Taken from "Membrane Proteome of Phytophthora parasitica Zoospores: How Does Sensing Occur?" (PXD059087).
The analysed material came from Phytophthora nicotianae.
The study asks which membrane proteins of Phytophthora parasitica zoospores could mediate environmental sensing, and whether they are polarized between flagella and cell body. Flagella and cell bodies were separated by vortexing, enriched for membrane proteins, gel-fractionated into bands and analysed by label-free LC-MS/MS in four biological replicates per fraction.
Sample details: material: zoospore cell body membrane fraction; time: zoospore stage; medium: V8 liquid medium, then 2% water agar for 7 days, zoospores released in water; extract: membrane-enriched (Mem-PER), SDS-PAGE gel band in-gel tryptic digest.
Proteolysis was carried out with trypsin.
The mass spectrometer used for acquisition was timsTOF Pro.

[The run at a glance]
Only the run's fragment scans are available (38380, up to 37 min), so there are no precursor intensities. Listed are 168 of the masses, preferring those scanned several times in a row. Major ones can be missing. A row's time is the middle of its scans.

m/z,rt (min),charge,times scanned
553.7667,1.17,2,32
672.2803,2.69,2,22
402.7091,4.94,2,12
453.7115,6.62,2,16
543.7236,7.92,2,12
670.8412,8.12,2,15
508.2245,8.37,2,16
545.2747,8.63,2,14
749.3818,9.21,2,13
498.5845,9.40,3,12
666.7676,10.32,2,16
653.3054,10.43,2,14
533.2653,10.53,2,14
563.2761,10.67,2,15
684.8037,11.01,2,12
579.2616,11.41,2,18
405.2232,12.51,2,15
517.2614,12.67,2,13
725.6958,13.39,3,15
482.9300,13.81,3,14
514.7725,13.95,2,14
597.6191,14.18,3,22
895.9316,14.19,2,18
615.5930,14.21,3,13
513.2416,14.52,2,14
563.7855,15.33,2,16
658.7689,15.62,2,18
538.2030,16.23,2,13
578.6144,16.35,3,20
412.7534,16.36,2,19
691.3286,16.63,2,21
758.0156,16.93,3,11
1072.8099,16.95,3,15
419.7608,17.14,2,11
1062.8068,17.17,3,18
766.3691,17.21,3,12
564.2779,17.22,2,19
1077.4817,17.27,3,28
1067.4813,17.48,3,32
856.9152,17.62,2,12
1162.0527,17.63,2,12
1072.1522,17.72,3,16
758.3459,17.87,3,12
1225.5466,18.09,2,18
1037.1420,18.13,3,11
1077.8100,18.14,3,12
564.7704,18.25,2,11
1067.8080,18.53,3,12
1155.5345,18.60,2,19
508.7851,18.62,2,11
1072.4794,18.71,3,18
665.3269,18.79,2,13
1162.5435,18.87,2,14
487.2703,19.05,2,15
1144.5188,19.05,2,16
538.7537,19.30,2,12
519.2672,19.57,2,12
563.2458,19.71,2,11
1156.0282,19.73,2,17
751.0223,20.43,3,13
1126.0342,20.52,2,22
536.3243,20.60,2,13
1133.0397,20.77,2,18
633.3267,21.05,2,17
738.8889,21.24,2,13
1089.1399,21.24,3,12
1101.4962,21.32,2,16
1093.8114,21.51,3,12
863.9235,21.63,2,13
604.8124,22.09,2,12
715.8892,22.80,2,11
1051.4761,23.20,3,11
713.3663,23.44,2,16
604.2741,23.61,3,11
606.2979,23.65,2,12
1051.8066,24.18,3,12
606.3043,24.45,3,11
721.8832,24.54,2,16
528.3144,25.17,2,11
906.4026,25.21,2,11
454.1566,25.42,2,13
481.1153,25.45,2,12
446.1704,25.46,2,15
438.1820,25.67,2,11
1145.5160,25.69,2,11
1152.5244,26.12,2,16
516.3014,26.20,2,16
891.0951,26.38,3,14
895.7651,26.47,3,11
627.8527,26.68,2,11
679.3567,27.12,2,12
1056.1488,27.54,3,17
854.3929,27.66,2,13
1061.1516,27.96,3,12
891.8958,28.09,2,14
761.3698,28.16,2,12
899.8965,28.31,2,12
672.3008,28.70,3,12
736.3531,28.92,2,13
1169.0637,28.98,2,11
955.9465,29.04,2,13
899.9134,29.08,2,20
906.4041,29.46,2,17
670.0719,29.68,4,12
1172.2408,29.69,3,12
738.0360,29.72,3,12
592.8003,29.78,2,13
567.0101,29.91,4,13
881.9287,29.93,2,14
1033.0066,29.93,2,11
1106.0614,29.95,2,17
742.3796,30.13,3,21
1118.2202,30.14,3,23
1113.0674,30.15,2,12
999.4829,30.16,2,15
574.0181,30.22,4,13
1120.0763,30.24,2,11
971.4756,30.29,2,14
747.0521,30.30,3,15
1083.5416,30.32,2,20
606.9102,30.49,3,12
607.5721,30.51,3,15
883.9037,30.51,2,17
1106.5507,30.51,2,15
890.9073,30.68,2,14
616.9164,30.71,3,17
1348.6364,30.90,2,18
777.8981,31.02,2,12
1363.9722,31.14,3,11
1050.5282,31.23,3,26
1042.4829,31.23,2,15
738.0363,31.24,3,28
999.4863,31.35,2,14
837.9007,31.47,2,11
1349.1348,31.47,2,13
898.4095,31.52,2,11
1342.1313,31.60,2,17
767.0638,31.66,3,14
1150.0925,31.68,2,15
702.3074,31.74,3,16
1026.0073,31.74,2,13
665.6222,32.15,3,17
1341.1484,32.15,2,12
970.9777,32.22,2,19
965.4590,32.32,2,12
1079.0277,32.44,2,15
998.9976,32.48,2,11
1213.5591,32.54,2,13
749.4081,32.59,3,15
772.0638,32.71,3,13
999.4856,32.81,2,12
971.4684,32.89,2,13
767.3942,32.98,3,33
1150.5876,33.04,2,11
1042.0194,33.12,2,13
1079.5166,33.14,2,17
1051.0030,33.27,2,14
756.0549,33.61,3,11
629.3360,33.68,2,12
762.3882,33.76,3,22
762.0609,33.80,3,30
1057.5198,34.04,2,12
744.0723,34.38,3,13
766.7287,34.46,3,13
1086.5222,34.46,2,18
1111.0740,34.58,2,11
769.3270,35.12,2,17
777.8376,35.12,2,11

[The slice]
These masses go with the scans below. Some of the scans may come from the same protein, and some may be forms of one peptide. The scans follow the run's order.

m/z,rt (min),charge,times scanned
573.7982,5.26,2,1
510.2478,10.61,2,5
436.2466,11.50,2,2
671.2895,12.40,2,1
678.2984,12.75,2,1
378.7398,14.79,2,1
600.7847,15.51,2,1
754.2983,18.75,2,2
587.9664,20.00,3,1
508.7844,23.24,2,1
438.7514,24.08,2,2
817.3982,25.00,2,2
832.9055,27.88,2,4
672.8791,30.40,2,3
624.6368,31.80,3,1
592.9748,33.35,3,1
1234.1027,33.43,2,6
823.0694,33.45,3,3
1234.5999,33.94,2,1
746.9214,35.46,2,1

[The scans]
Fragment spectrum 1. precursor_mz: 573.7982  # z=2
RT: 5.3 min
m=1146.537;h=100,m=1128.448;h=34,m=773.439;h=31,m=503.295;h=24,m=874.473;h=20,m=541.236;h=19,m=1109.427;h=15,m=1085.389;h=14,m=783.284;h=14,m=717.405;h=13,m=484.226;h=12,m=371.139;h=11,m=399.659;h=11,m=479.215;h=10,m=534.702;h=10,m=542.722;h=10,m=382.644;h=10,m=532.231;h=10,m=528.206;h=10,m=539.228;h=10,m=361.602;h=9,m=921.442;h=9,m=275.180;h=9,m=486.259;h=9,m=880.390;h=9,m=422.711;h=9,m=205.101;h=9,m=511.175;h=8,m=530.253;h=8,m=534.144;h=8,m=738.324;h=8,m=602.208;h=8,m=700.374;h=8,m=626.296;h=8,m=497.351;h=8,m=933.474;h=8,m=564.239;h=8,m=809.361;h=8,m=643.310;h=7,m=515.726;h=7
Match: TGNTGNVTQVR, good, 85%
Source protein: Katanin p60 ATPase-containing subunit A-like 2 (KATNAL2, A0A0W8AXZ7)
Peak labels: 486.259 = y4-NH3, 503.295 = y4, 528.206 = b6-NH3, 626.296 = b7-H2O, 773.439 = y7, 874.473 = y8

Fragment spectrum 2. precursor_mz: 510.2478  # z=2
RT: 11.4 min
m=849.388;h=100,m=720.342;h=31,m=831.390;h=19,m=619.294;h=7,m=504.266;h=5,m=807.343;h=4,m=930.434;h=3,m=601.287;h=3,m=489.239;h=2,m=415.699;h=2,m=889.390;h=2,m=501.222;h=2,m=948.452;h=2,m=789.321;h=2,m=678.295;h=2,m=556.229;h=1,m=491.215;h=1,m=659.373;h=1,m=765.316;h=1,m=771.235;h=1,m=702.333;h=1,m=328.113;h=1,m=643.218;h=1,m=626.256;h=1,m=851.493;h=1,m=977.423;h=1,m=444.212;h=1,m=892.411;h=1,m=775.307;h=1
Match: unassigned

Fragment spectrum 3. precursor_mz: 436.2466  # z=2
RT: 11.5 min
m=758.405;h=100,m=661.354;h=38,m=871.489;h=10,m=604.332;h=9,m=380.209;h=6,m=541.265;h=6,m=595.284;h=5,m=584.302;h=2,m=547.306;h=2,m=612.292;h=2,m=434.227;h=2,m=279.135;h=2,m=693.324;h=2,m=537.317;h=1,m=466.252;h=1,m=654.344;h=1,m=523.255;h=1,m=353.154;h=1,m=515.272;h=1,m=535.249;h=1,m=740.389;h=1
Match: IPGGLSEAK, good, 90%
Peak labels: 434.227 = y4, 541.265 = internal-PGGLSE, 547.306 = y5, 604.332 = y6, 654.344 = b7, 661.354 = y7, 740.389 = y8-H2O, 758.405 = y8, 871.489 = precursor

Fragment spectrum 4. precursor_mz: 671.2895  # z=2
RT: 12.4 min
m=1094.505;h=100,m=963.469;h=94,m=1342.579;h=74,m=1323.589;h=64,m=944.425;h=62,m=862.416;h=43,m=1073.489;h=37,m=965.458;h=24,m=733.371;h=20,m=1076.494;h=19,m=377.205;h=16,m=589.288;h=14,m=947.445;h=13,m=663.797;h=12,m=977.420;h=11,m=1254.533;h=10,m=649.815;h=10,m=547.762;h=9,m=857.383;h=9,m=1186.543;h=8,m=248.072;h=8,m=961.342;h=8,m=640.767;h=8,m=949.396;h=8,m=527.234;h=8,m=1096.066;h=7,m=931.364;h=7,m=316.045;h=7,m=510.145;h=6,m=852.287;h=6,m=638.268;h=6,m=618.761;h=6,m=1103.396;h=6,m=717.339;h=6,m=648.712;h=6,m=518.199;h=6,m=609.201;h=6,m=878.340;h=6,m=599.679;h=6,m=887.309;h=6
Match: SC[+57.0215]MTEQDLTEK, firm, 99%
Source protein: 60S ribosomal protein (AM587_10010919, W2GLV7)
Peak labels: 248.072 = b2, 377.205 = y3, 547.762 = y9^2+, 609.201 = b5, 618.761 = y10-H2O^2+, 733.371 = y6, 852.287 = b7, 862.416 = y7, 963.469 = y8, 1076.494 = y9-H2O, 1094.505 = y9, 1254.533 = y10

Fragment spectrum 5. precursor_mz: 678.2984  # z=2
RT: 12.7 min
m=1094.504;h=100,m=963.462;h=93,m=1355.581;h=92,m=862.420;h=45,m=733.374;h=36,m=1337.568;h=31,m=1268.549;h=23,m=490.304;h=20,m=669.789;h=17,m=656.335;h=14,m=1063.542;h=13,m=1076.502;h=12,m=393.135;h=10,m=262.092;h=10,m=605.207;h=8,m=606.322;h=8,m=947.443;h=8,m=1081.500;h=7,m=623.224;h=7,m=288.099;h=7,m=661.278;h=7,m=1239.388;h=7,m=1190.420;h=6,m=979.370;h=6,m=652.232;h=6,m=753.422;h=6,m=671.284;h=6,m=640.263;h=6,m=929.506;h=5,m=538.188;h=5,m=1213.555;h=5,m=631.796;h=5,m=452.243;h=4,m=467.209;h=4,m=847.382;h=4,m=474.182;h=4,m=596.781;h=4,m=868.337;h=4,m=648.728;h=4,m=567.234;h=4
Compared with scan 4, the neutral mass is about 14.02 Da heavier. The peaks in common include scan 4's y6, y7, y8 and y9. Shifted by that mass: scan 4's b5 to 623.224, y10 to 1268.549.
Match: SC[+71.0371]MTEQDLTEK, good, 90%
Source protein: 60S ribosomal protein (AM587_10010919, W2GLV7)
Peak labels: 474.182 = internal-TEQD, 605.207 = b5-H2O, 623.224 = b5, 669.789 = precursor-NH3^2+, 733.374 = y6, 862.420 = y7, 963.462 = y8, 1076.502 = y9-H2O, 1094.504 = y9, 1268.549 = y10, 1355.581 = precursor

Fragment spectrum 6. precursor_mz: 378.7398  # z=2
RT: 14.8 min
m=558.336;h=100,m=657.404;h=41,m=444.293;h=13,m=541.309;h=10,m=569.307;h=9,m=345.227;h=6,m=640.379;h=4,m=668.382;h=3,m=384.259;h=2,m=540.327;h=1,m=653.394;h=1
Match: VVNVLGR, firm, 99%
Source protein: Katanin p60 ATPase-containing subunit A-like 2 (KATNAL2, A0A0W8AXZ7)
Peak labels: 345.227 = y3, 444.293 = y4, 541.309 = y5-NH3, 558.336 = y5, 640.379 = y6-NH3, 657.404 = y6

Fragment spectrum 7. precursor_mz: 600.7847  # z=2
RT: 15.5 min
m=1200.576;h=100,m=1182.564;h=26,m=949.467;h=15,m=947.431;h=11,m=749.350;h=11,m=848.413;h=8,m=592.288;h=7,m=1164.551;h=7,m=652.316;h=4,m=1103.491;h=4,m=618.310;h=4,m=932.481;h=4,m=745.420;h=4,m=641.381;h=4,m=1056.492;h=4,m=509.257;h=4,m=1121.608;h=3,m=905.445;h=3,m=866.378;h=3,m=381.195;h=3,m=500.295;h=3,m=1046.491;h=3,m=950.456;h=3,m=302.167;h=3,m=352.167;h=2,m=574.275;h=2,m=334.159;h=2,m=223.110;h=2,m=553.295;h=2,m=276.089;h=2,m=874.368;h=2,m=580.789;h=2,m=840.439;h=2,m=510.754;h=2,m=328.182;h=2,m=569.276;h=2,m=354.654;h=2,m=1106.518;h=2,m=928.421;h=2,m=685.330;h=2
Match: SYTVMVDQEK with an M+1 precursor, good, 90%
Source protein: Dynein gamma chain, flagellar outer arm (L914_00386, W2P7N4)
Peak labels: 223.110 = a2, 618.310 = y5, 749.350 = y6, 848.413 = y7, 949.467 = y8

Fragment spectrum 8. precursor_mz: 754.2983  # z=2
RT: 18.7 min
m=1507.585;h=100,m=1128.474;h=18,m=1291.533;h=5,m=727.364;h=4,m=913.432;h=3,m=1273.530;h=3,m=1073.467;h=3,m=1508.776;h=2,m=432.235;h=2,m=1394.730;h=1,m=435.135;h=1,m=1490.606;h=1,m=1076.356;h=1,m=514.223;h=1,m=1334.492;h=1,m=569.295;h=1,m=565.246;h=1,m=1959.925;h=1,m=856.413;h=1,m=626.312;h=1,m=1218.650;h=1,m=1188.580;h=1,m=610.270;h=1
Match: C[+57.0215]YQ[-17.0265]C[+57.0215]GETGHWAR, tentative, 40%
Source protein: CCHC-type domain-containing protein (L914_10138, W2L381), if the peptide is right
Peak labels: 432.235 = y3, 435.135 = b3, 569.295 = y4, 626.312 = y5, 727.364 = y6, 856.413 = y7, 913.432 = y8, 1073.467 = y9, 1076.356 = b9, 1507.585 = precursor

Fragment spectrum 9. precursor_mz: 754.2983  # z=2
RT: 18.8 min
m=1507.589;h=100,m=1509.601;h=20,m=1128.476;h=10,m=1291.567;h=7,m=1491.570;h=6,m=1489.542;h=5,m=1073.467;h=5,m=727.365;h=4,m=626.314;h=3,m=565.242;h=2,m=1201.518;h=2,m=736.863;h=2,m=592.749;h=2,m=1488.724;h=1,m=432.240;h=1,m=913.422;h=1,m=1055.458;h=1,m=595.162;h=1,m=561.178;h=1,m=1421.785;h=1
Match: C[+39.9949]YQC[+57.0215]GETGHWAR, tentative, 40%
Source protein: CCHC-type domain-containing protein (L914_10138, W2L381), if the peptide is right
Peak labels: 432.240 = y3, 592.749 = y10-NH3^2+, 595.162 = b4, 626.314 = y5, 727.365 = y6, 913.422 = y8, 1055.458 = y9-H2O, 1073.467 = y9, 1201.518 = y10, 1507.589 = precursor

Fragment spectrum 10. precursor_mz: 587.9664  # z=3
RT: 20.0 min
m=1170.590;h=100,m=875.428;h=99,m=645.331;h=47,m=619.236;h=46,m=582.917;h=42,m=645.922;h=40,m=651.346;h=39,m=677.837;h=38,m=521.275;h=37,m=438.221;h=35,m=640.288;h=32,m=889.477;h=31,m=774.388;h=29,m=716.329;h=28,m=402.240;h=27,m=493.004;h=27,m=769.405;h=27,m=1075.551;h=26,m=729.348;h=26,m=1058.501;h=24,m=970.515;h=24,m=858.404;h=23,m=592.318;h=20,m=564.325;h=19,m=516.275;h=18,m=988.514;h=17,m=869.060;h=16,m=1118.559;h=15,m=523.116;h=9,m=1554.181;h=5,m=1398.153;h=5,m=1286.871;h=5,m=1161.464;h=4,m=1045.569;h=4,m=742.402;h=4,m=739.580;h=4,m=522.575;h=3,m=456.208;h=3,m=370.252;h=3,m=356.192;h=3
Match: KYQTAPADIENELNR, good, 90%
Source protein: 60S ribosomal protein (AM587_10010919, W2GLV7)
Peak labels: 402.240 = y3, 438.221 = b8^2+, 521.275 = b4, 592.318 = b5, 645.331 = y5, 742.402 = b7-H2O, 774.388 = y6, 858.404 = b8-NH3, 875.428 = b8, 970.515 = b9-H2O, 988.514 = b9, 1170.590 = y10

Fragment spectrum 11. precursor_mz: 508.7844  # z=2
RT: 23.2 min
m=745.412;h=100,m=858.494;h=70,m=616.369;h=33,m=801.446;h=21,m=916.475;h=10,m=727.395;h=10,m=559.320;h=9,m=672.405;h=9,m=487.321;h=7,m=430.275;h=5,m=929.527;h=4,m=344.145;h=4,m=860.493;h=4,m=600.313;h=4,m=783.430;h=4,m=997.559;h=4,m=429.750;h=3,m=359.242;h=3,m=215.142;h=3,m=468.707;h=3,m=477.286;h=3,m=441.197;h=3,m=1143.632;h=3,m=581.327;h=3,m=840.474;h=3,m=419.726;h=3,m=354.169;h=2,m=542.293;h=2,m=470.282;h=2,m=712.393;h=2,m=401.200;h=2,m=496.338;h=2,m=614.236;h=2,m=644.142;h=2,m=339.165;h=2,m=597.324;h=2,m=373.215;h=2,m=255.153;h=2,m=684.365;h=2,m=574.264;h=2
Match: SALEEINLK, firm, 99%
Source protein: 60S ribosomal protein (AM587_10010919, W2GLV7)
Peak labels: 373.215 = y6^2+, 401.200 = b4, 429.750 = y7^2+, 487.321 = y4, 616.369 = y5, 727.395 = y6-H2O, 745.412 = y6, 840.474 = y7-H2O, 858.494 = y7, 929.527 = y8
Likely interfering peptide: VDELEAALR (2+), giving 344.145 = b3, 359.242 = y3, 430.275 = y4, 559.320 = y5, 672.405 = y6, 801.446 = y7, 916.475 = y8

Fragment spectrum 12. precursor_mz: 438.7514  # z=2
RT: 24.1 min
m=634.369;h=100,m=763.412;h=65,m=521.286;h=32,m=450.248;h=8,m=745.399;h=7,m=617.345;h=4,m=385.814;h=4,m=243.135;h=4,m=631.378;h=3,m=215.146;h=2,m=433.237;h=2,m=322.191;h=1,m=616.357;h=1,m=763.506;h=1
Match: LELAQFR, firm, 99%
Source protein: ATP synthase subunit alpha (atp1, A0A222AK68)
Peak labels: 243.135 = b2, 322.191 = y2, 450.248 = y3, 521.286 = y4, 617.345 = y5-NH3, 634.369 = y5, 745.399 = y6-H2O, 763.412 = y6

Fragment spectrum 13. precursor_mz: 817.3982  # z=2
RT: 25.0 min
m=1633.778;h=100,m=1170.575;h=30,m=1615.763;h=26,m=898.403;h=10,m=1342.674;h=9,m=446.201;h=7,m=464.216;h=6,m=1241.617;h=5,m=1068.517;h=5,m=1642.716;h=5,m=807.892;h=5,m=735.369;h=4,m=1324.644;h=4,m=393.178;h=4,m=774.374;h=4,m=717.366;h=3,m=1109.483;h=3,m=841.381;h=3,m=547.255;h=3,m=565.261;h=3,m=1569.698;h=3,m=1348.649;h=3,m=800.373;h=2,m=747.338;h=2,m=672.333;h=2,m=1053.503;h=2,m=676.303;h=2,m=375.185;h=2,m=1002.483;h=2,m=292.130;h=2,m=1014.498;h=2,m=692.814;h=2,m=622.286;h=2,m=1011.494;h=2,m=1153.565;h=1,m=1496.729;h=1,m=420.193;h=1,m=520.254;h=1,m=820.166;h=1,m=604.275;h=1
Against scan 10, this peptide measures about 128.10 Da lighter. The peaks in common include that scan's y6 and y10. Shifted by that mass: scan 10's b4 to 393.178 (b3 here), b5 to 464.216 (b4 here), b8 to 747.338 (b7 here).
Match: YQTAPADIENELNR, good, 90%
Source protein: 60S ribosomal protein (AM587_10010919, W2GLV7)
Peak labels: 292.130 = b2, 393.178 = b3, 446.201 = b4-H2O, 464.216 = b4, 747.338 = b7, 774.374 = y6, 1002.483 = y8, 1153.565 = y10-NH3, 1170.575 = y10, 1241.617 = y11, 1324.644 = y12-H2O, 1342.674 = y12, 1633.778 = precursor

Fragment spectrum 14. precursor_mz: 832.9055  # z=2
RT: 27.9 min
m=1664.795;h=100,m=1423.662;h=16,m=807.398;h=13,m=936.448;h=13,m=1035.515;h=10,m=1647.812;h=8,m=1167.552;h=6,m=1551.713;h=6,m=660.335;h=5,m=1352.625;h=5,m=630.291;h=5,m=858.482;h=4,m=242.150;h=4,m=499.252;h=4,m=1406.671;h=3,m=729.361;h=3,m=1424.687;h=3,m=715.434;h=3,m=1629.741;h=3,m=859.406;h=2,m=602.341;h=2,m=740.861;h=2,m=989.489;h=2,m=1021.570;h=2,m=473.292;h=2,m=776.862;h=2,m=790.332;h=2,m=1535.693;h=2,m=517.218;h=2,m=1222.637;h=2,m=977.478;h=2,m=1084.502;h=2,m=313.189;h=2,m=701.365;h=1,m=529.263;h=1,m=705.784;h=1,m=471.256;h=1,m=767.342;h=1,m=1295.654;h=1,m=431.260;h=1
Match: IQAGEMVEFNN[+0.9840]GNIK, good, 90% / IQAGEMVEFN[+0.9840]NGNIK, speculative, 5%
Localization is not certain.
Source protein: ATP synthase subunit alpha (atp1, A0A222AK68)
Peak labels under the best match: 242.150 = b2, 313.189 = b3, 431.260 = y4, 471.256 = a5, 499.252 = b5, 529.263 = y5-NH3, 630.291 = b6, 660.335 = y6, 701.365 = a7, 729.361 = b7, 767.342 = y14-H2O^2+, 807.398 = y7, 936.448 = y8, 1035.515 = y9, 1352.625 = y12, 1423.662 = y13, 1551.713 = y14, 1664.795 = precursor

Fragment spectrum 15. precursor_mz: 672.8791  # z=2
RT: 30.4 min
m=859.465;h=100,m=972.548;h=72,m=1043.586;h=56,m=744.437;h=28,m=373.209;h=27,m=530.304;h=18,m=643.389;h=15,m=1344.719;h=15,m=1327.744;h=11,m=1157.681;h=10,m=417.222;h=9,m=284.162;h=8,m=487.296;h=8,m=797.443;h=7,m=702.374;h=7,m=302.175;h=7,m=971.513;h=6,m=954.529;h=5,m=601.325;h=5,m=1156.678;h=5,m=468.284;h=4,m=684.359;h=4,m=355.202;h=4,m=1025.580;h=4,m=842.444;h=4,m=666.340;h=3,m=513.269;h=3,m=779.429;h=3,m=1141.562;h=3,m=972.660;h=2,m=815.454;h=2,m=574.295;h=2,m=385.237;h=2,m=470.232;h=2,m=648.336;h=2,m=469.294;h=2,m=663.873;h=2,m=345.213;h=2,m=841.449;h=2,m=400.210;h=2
Match: TSIAIDTIINQR, firm, 99%
Source protein: ATP synthase subunit alpha (atp1, A0A222AK68)
Peak labels: 284.162 = b3-H2O, 302.175 = b3, 345.213 = a4, 355.202 = b4-H2O, 373.209 = b4, 417.222 = y3, 468.284 = b5-H2O, 530.304 = y4, 601.325 = b6, 643.389 = y5, 663.873 = precursor-H2O^2+, 684.359 = b7-H2O, 702.374 = b7, 744.437 = y6, 797.443 = b8-H2O, 815.454 = b8, 841.449 = y7-H2O, 842.444 = y7-NH3, 859.465 = y7, 954.529 = y8-H2O, 972.548 = y8, 1025.580 = y9-H2O, 1043.586 = y9, 1156.678 = y10

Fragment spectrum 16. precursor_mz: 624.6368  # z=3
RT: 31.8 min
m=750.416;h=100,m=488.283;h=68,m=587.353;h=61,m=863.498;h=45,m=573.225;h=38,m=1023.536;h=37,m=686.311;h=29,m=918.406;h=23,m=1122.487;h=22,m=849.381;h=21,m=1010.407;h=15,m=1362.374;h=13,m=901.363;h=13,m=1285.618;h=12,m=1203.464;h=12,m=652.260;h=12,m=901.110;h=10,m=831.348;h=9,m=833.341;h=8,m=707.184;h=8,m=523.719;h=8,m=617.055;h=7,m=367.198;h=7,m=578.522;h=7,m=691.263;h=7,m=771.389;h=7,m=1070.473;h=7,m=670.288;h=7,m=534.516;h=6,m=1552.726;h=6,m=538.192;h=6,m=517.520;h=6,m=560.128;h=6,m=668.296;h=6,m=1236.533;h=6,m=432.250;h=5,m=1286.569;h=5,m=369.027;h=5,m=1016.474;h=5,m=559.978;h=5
Match: DTNNQLYC[+57.0215]IYVGVGQK, firm, 99%
Source protein: ATP synthase subunit alpha (atp1, A0A222AK68)
Peak labels: 367.198 = y7-NH3^2+, 432.250 = y8^2+, 488.283 = y5, 573.225 = b5, 587.353 = y6, 668.296 = b6-H2O, 686.311 = b6, 750.416 = y7, 771.389 = y13^2+, 849.381 = b7, 863.498 = y8, 1023.536 = y9, 1122.487 = b9

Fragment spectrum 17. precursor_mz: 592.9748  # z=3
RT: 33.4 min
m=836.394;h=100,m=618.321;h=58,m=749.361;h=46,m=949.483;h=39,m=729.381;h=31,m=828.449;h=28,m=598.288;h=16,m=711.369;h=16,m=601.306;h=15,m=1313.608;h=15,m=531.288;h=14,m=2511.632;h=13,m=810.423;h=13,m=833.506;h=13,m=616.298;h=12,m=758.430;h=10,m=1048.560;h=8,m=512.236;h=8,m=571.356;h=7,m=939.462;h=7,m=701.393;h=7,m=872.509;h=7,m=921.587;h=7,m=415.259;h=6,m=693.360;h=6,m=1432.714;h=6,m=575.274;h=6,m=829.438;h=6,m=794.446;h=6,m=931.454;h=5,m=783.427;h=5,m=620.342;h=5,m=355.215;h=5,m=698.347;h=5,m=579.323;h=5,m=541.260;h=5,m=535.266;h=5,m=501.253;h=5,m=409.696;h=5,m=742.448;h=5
Match: SLQETGIVLSMSDGIAR, good, 90%
Source protein: ATP synthase subunit alpha (atp1, A0A222AK68)
Peak labels: 409.696 = y8-H2O^2+, 531.288 = y5, 541.260 = b5-H2O, 598.288 = b6-H2O, 601.306 = y6-NH3, 616.298 = b6, 618.321 = y6, 711.369 = b7-H2O, 729.381 = b7, 749.361 = y7, 828.449 = b8, 836.394 = y8, 931.454 = y9-H2O, 949.483 = y9, 1048.560 = y10

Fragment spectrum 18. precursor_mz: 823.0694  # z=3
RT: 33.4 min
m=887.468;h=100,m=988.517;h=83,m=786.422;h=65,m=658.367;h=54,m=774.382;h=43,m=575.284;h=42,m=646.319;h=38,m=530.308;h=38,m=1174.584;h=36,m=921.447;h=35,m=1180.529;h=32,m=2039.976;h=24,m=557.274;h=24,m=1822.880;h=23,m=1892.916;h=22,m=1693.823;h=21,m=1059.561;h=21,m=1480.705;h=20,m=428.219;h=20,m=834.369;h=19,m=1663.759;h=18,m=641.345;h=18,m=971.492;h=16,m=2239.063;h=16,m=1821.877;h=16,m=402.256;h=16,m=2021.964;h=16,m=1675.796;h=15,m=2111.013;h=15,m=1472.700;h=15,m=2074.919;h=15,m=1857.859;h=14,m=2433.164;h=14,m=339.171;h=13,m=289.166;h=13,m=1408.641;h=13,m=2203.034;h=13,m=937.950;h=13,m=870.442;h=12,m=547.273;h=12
Match: EVQAFAQFGSDLDATTQQQLNR, firm, 99%
Source protein: ATP synthase subunit alpha (atp1, A0A222AK68)
Peak labels: 289.166 = y2, 339.171 = b3-H2O, 428.219 = b4, 530.308 = y4, 557.274 = b5-H2O, 575.284 = b5, 641.345 = y5-NH3, 646.319 = b6, 658.367 = y5, 774.382 = b7, 786.422 = y6, 870.442 = y7-NH3, 887.468 = y7, 921.447 = b8, 937.950 = y17-H2O^2+, 971.492 = y8-NH3, 988.517 = y8, 1059.561 = y9, 1174.584 = y10, 1180.529 = b11, 1408.641 = b13, 1472.700 = y13-NH3, 1663.759 = b16-H2O, 1675.796 = y15-H2O, 1693.823 = y15, 1821.877 = y16, 1822.880 = y16 M+1, 1892.916 = y17, 2021.964 = y18-H2O, 2039.976 = y18, 2111.013 = y19, 2239.063 = y20

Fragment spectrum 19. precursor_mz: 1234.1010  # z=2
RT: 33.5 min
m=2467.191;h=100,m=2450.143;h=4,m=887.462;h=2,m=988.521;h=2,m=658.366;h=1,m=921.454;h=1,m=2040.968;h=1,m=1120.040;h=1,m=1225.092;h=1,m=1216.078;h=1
Same neutral mass as scan 18, in a different charge state and at about the same time. The peaks in common include scan 18's b8, y5, y7 and y8.
Match: EVQAFAQFGSDLDATTQQQLNR, tentative, 60%
Source protein: ATP synthase subunit alpha (atp1, A0A222AK68), if the peptide is right
Peak labels: 658.366 = y5, 887.462 = y7, 921.454 = b8, 988.521 = y8, 1120.040 = y20^2+, 1225.092 = precursor-H2O^2+, 2467.191 = precursor

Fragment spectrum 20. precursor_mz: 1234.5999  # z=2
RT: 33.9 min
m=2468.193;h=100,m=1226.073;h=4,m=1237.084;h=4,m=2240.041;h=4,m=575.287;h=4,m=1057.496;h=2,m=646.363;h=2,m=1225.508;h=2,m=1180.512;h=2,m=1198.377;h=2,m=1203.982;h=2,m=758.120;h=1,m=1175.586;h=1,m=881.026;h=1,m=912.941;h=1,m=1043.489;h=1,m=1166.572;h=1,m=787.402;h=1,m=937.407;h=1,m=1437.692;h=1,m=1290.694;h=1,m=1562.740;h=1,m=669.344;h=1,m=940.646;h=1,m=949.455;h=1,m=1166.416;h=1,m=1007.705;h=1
Match: EVQAFAQFGSDLDATTQQQLN[+0.9840]R, speculative, 15% / EVQAFAQFGSDLDATTQ[+0.9840]QQLNR, speculative, 10% / EVQAFAQFGSDLDATTQQQ[+0.9840]LNR, speculative, 10% / EVQAFAQFGSDLDATTQQ[+0.9840]QLNR, speculative, 10%
Localization is not certain.
Source protein: ATP synthase subunit alpha (atp1, A0A222AK68), if the peptide is right
Peak labels under the best match: 575.287 = b5, 787.402 = y6, 1175.586 = y10, 1180.512 = b11, 1226.073 = precursor-NH3^2+, 1562.740 = b15-H2O, 2240.041 = y20

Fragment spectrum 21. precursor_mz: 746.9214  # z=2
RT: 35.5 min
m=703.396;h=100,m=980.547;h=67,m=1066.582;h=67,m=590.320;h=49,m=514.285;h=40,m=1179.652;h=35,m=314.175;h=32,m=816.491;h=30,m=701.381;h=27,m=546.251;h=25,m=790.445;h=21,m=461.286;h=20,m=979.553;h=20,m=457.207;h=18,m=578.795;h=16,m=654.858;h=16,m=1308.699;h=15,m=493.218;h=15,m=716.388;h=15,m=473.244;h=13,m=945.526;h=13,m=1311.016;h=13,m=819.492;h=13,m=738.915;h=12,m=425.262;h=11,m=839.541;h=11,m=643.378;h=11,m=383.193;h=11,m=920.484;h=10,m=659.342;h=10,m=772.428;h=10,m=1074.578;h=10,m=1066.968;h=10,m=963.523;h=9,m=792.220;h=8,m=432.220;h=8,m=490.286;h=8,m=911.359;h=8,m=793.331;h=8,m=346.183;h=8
Match: AIELSYILESNIK, firm, 99%
Source protein: ATP synthase subunit alpha (atp1, A0A222AK68)
Peak labels: 314.175 = b3, 490.286 = y8^2+, 514.285 = b5, 590.320 = y5, 654.858 = y11^2+, 659.342 = b6-H2O, 703.396 = y6, 772.428 = b7-H2O, 790.445 = b7, 816.491 = y7, 979.553 = y8, 1066.582 = y9, 1179.652 = y10, 1308.699 = y11

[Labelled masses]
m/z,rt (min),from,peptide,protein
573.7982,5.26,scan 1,TGNTGNVTQVR,KATNAL2
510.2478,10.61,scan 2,not assigned,-
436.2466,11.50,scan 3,IPGGLSEAK,-
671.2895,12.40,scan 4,SC[+57.0215]MTEQDLTEK,60S ribosomal protein (W2GLV7)
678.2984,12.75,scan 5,SC[+71.0371]MTEQDLTEK,60S ribosomal protein (W2GLV7)
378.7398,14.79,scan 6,VVNVLGR,KATNAL2
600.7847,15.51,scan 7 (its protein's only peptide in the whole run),SYTVMVDQEK with an M+1 precursor,"Dynein gamma chain, flagellar outer arm (W2P7N4) (rests on one peptide)"
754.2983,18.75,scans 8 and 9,C[+57.0215]YQ[-17.0265]C[+57.0215]GETGHWAR (only a guess),"CCHC-type domain-containing protein (W2L381), if the peptide is right"
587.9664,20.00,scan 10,KYQTAPADIENELNR,60S ribosomal protein (W2GLV7)
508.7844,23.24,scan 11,SALEEINLK,60S ribosomal protein (W2GLV7)
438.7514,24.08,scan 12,LELAQFR,atp1
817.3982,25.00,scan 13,YQTAPADIENELNR,60S ribosomal protein (W2GLV7)
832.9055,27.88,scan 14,IQAGEMVEFNN[+0.9840]GNIK (site uncertain),atp1
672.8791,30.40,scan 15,TSIAIDTIINQR,atp1
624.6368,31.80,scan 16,DTNNQLYC[+57.0215]IYVGVGQK,atp1
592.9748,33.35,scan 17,SLQETGIVLSMSDGIAR,atp1
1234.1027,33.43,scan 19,EVQAFAQFGSDLDATTQQQLNR (uncertain),"atp1, if the peptide is right"
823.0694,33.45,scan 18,EVQAFAQFGSDLDATTQQQLNR,atp1
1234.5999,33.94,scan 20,EVQAFAQFGSDLDATTQQQLN[+0.9840]R (only a guess),"atp1, if the peptide is right"
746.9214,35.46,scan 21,AIELSYILESNIK,atp1

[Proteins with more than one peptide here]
- Scans 1 and 6: 2 peptides of Katanin p60 ATPase-containing subunit A-like 2 (KATNAL2, A0A0W8AXZ7). These scans cover residues 574-591 of its 629 residues.
- Scans 4, 5, 10, 11 and 13: 4 peptides of 60S ribosomal protein (AM587_10010919, W2GLV7). These scans cover residues 136-150, 293-303 and 349-357 of its 389 residues.
- Scans 12, 14, 15, 16, 17, 18 and 21: 7 peptides of ATP synthase subunit alpha (atp1, A0A222AK68). These scans cover residues 2-14, 21-37, 44-58, 174-185, 192-207 and 390-418 of its 509 residues. Scans 19 and 20 may belong here too.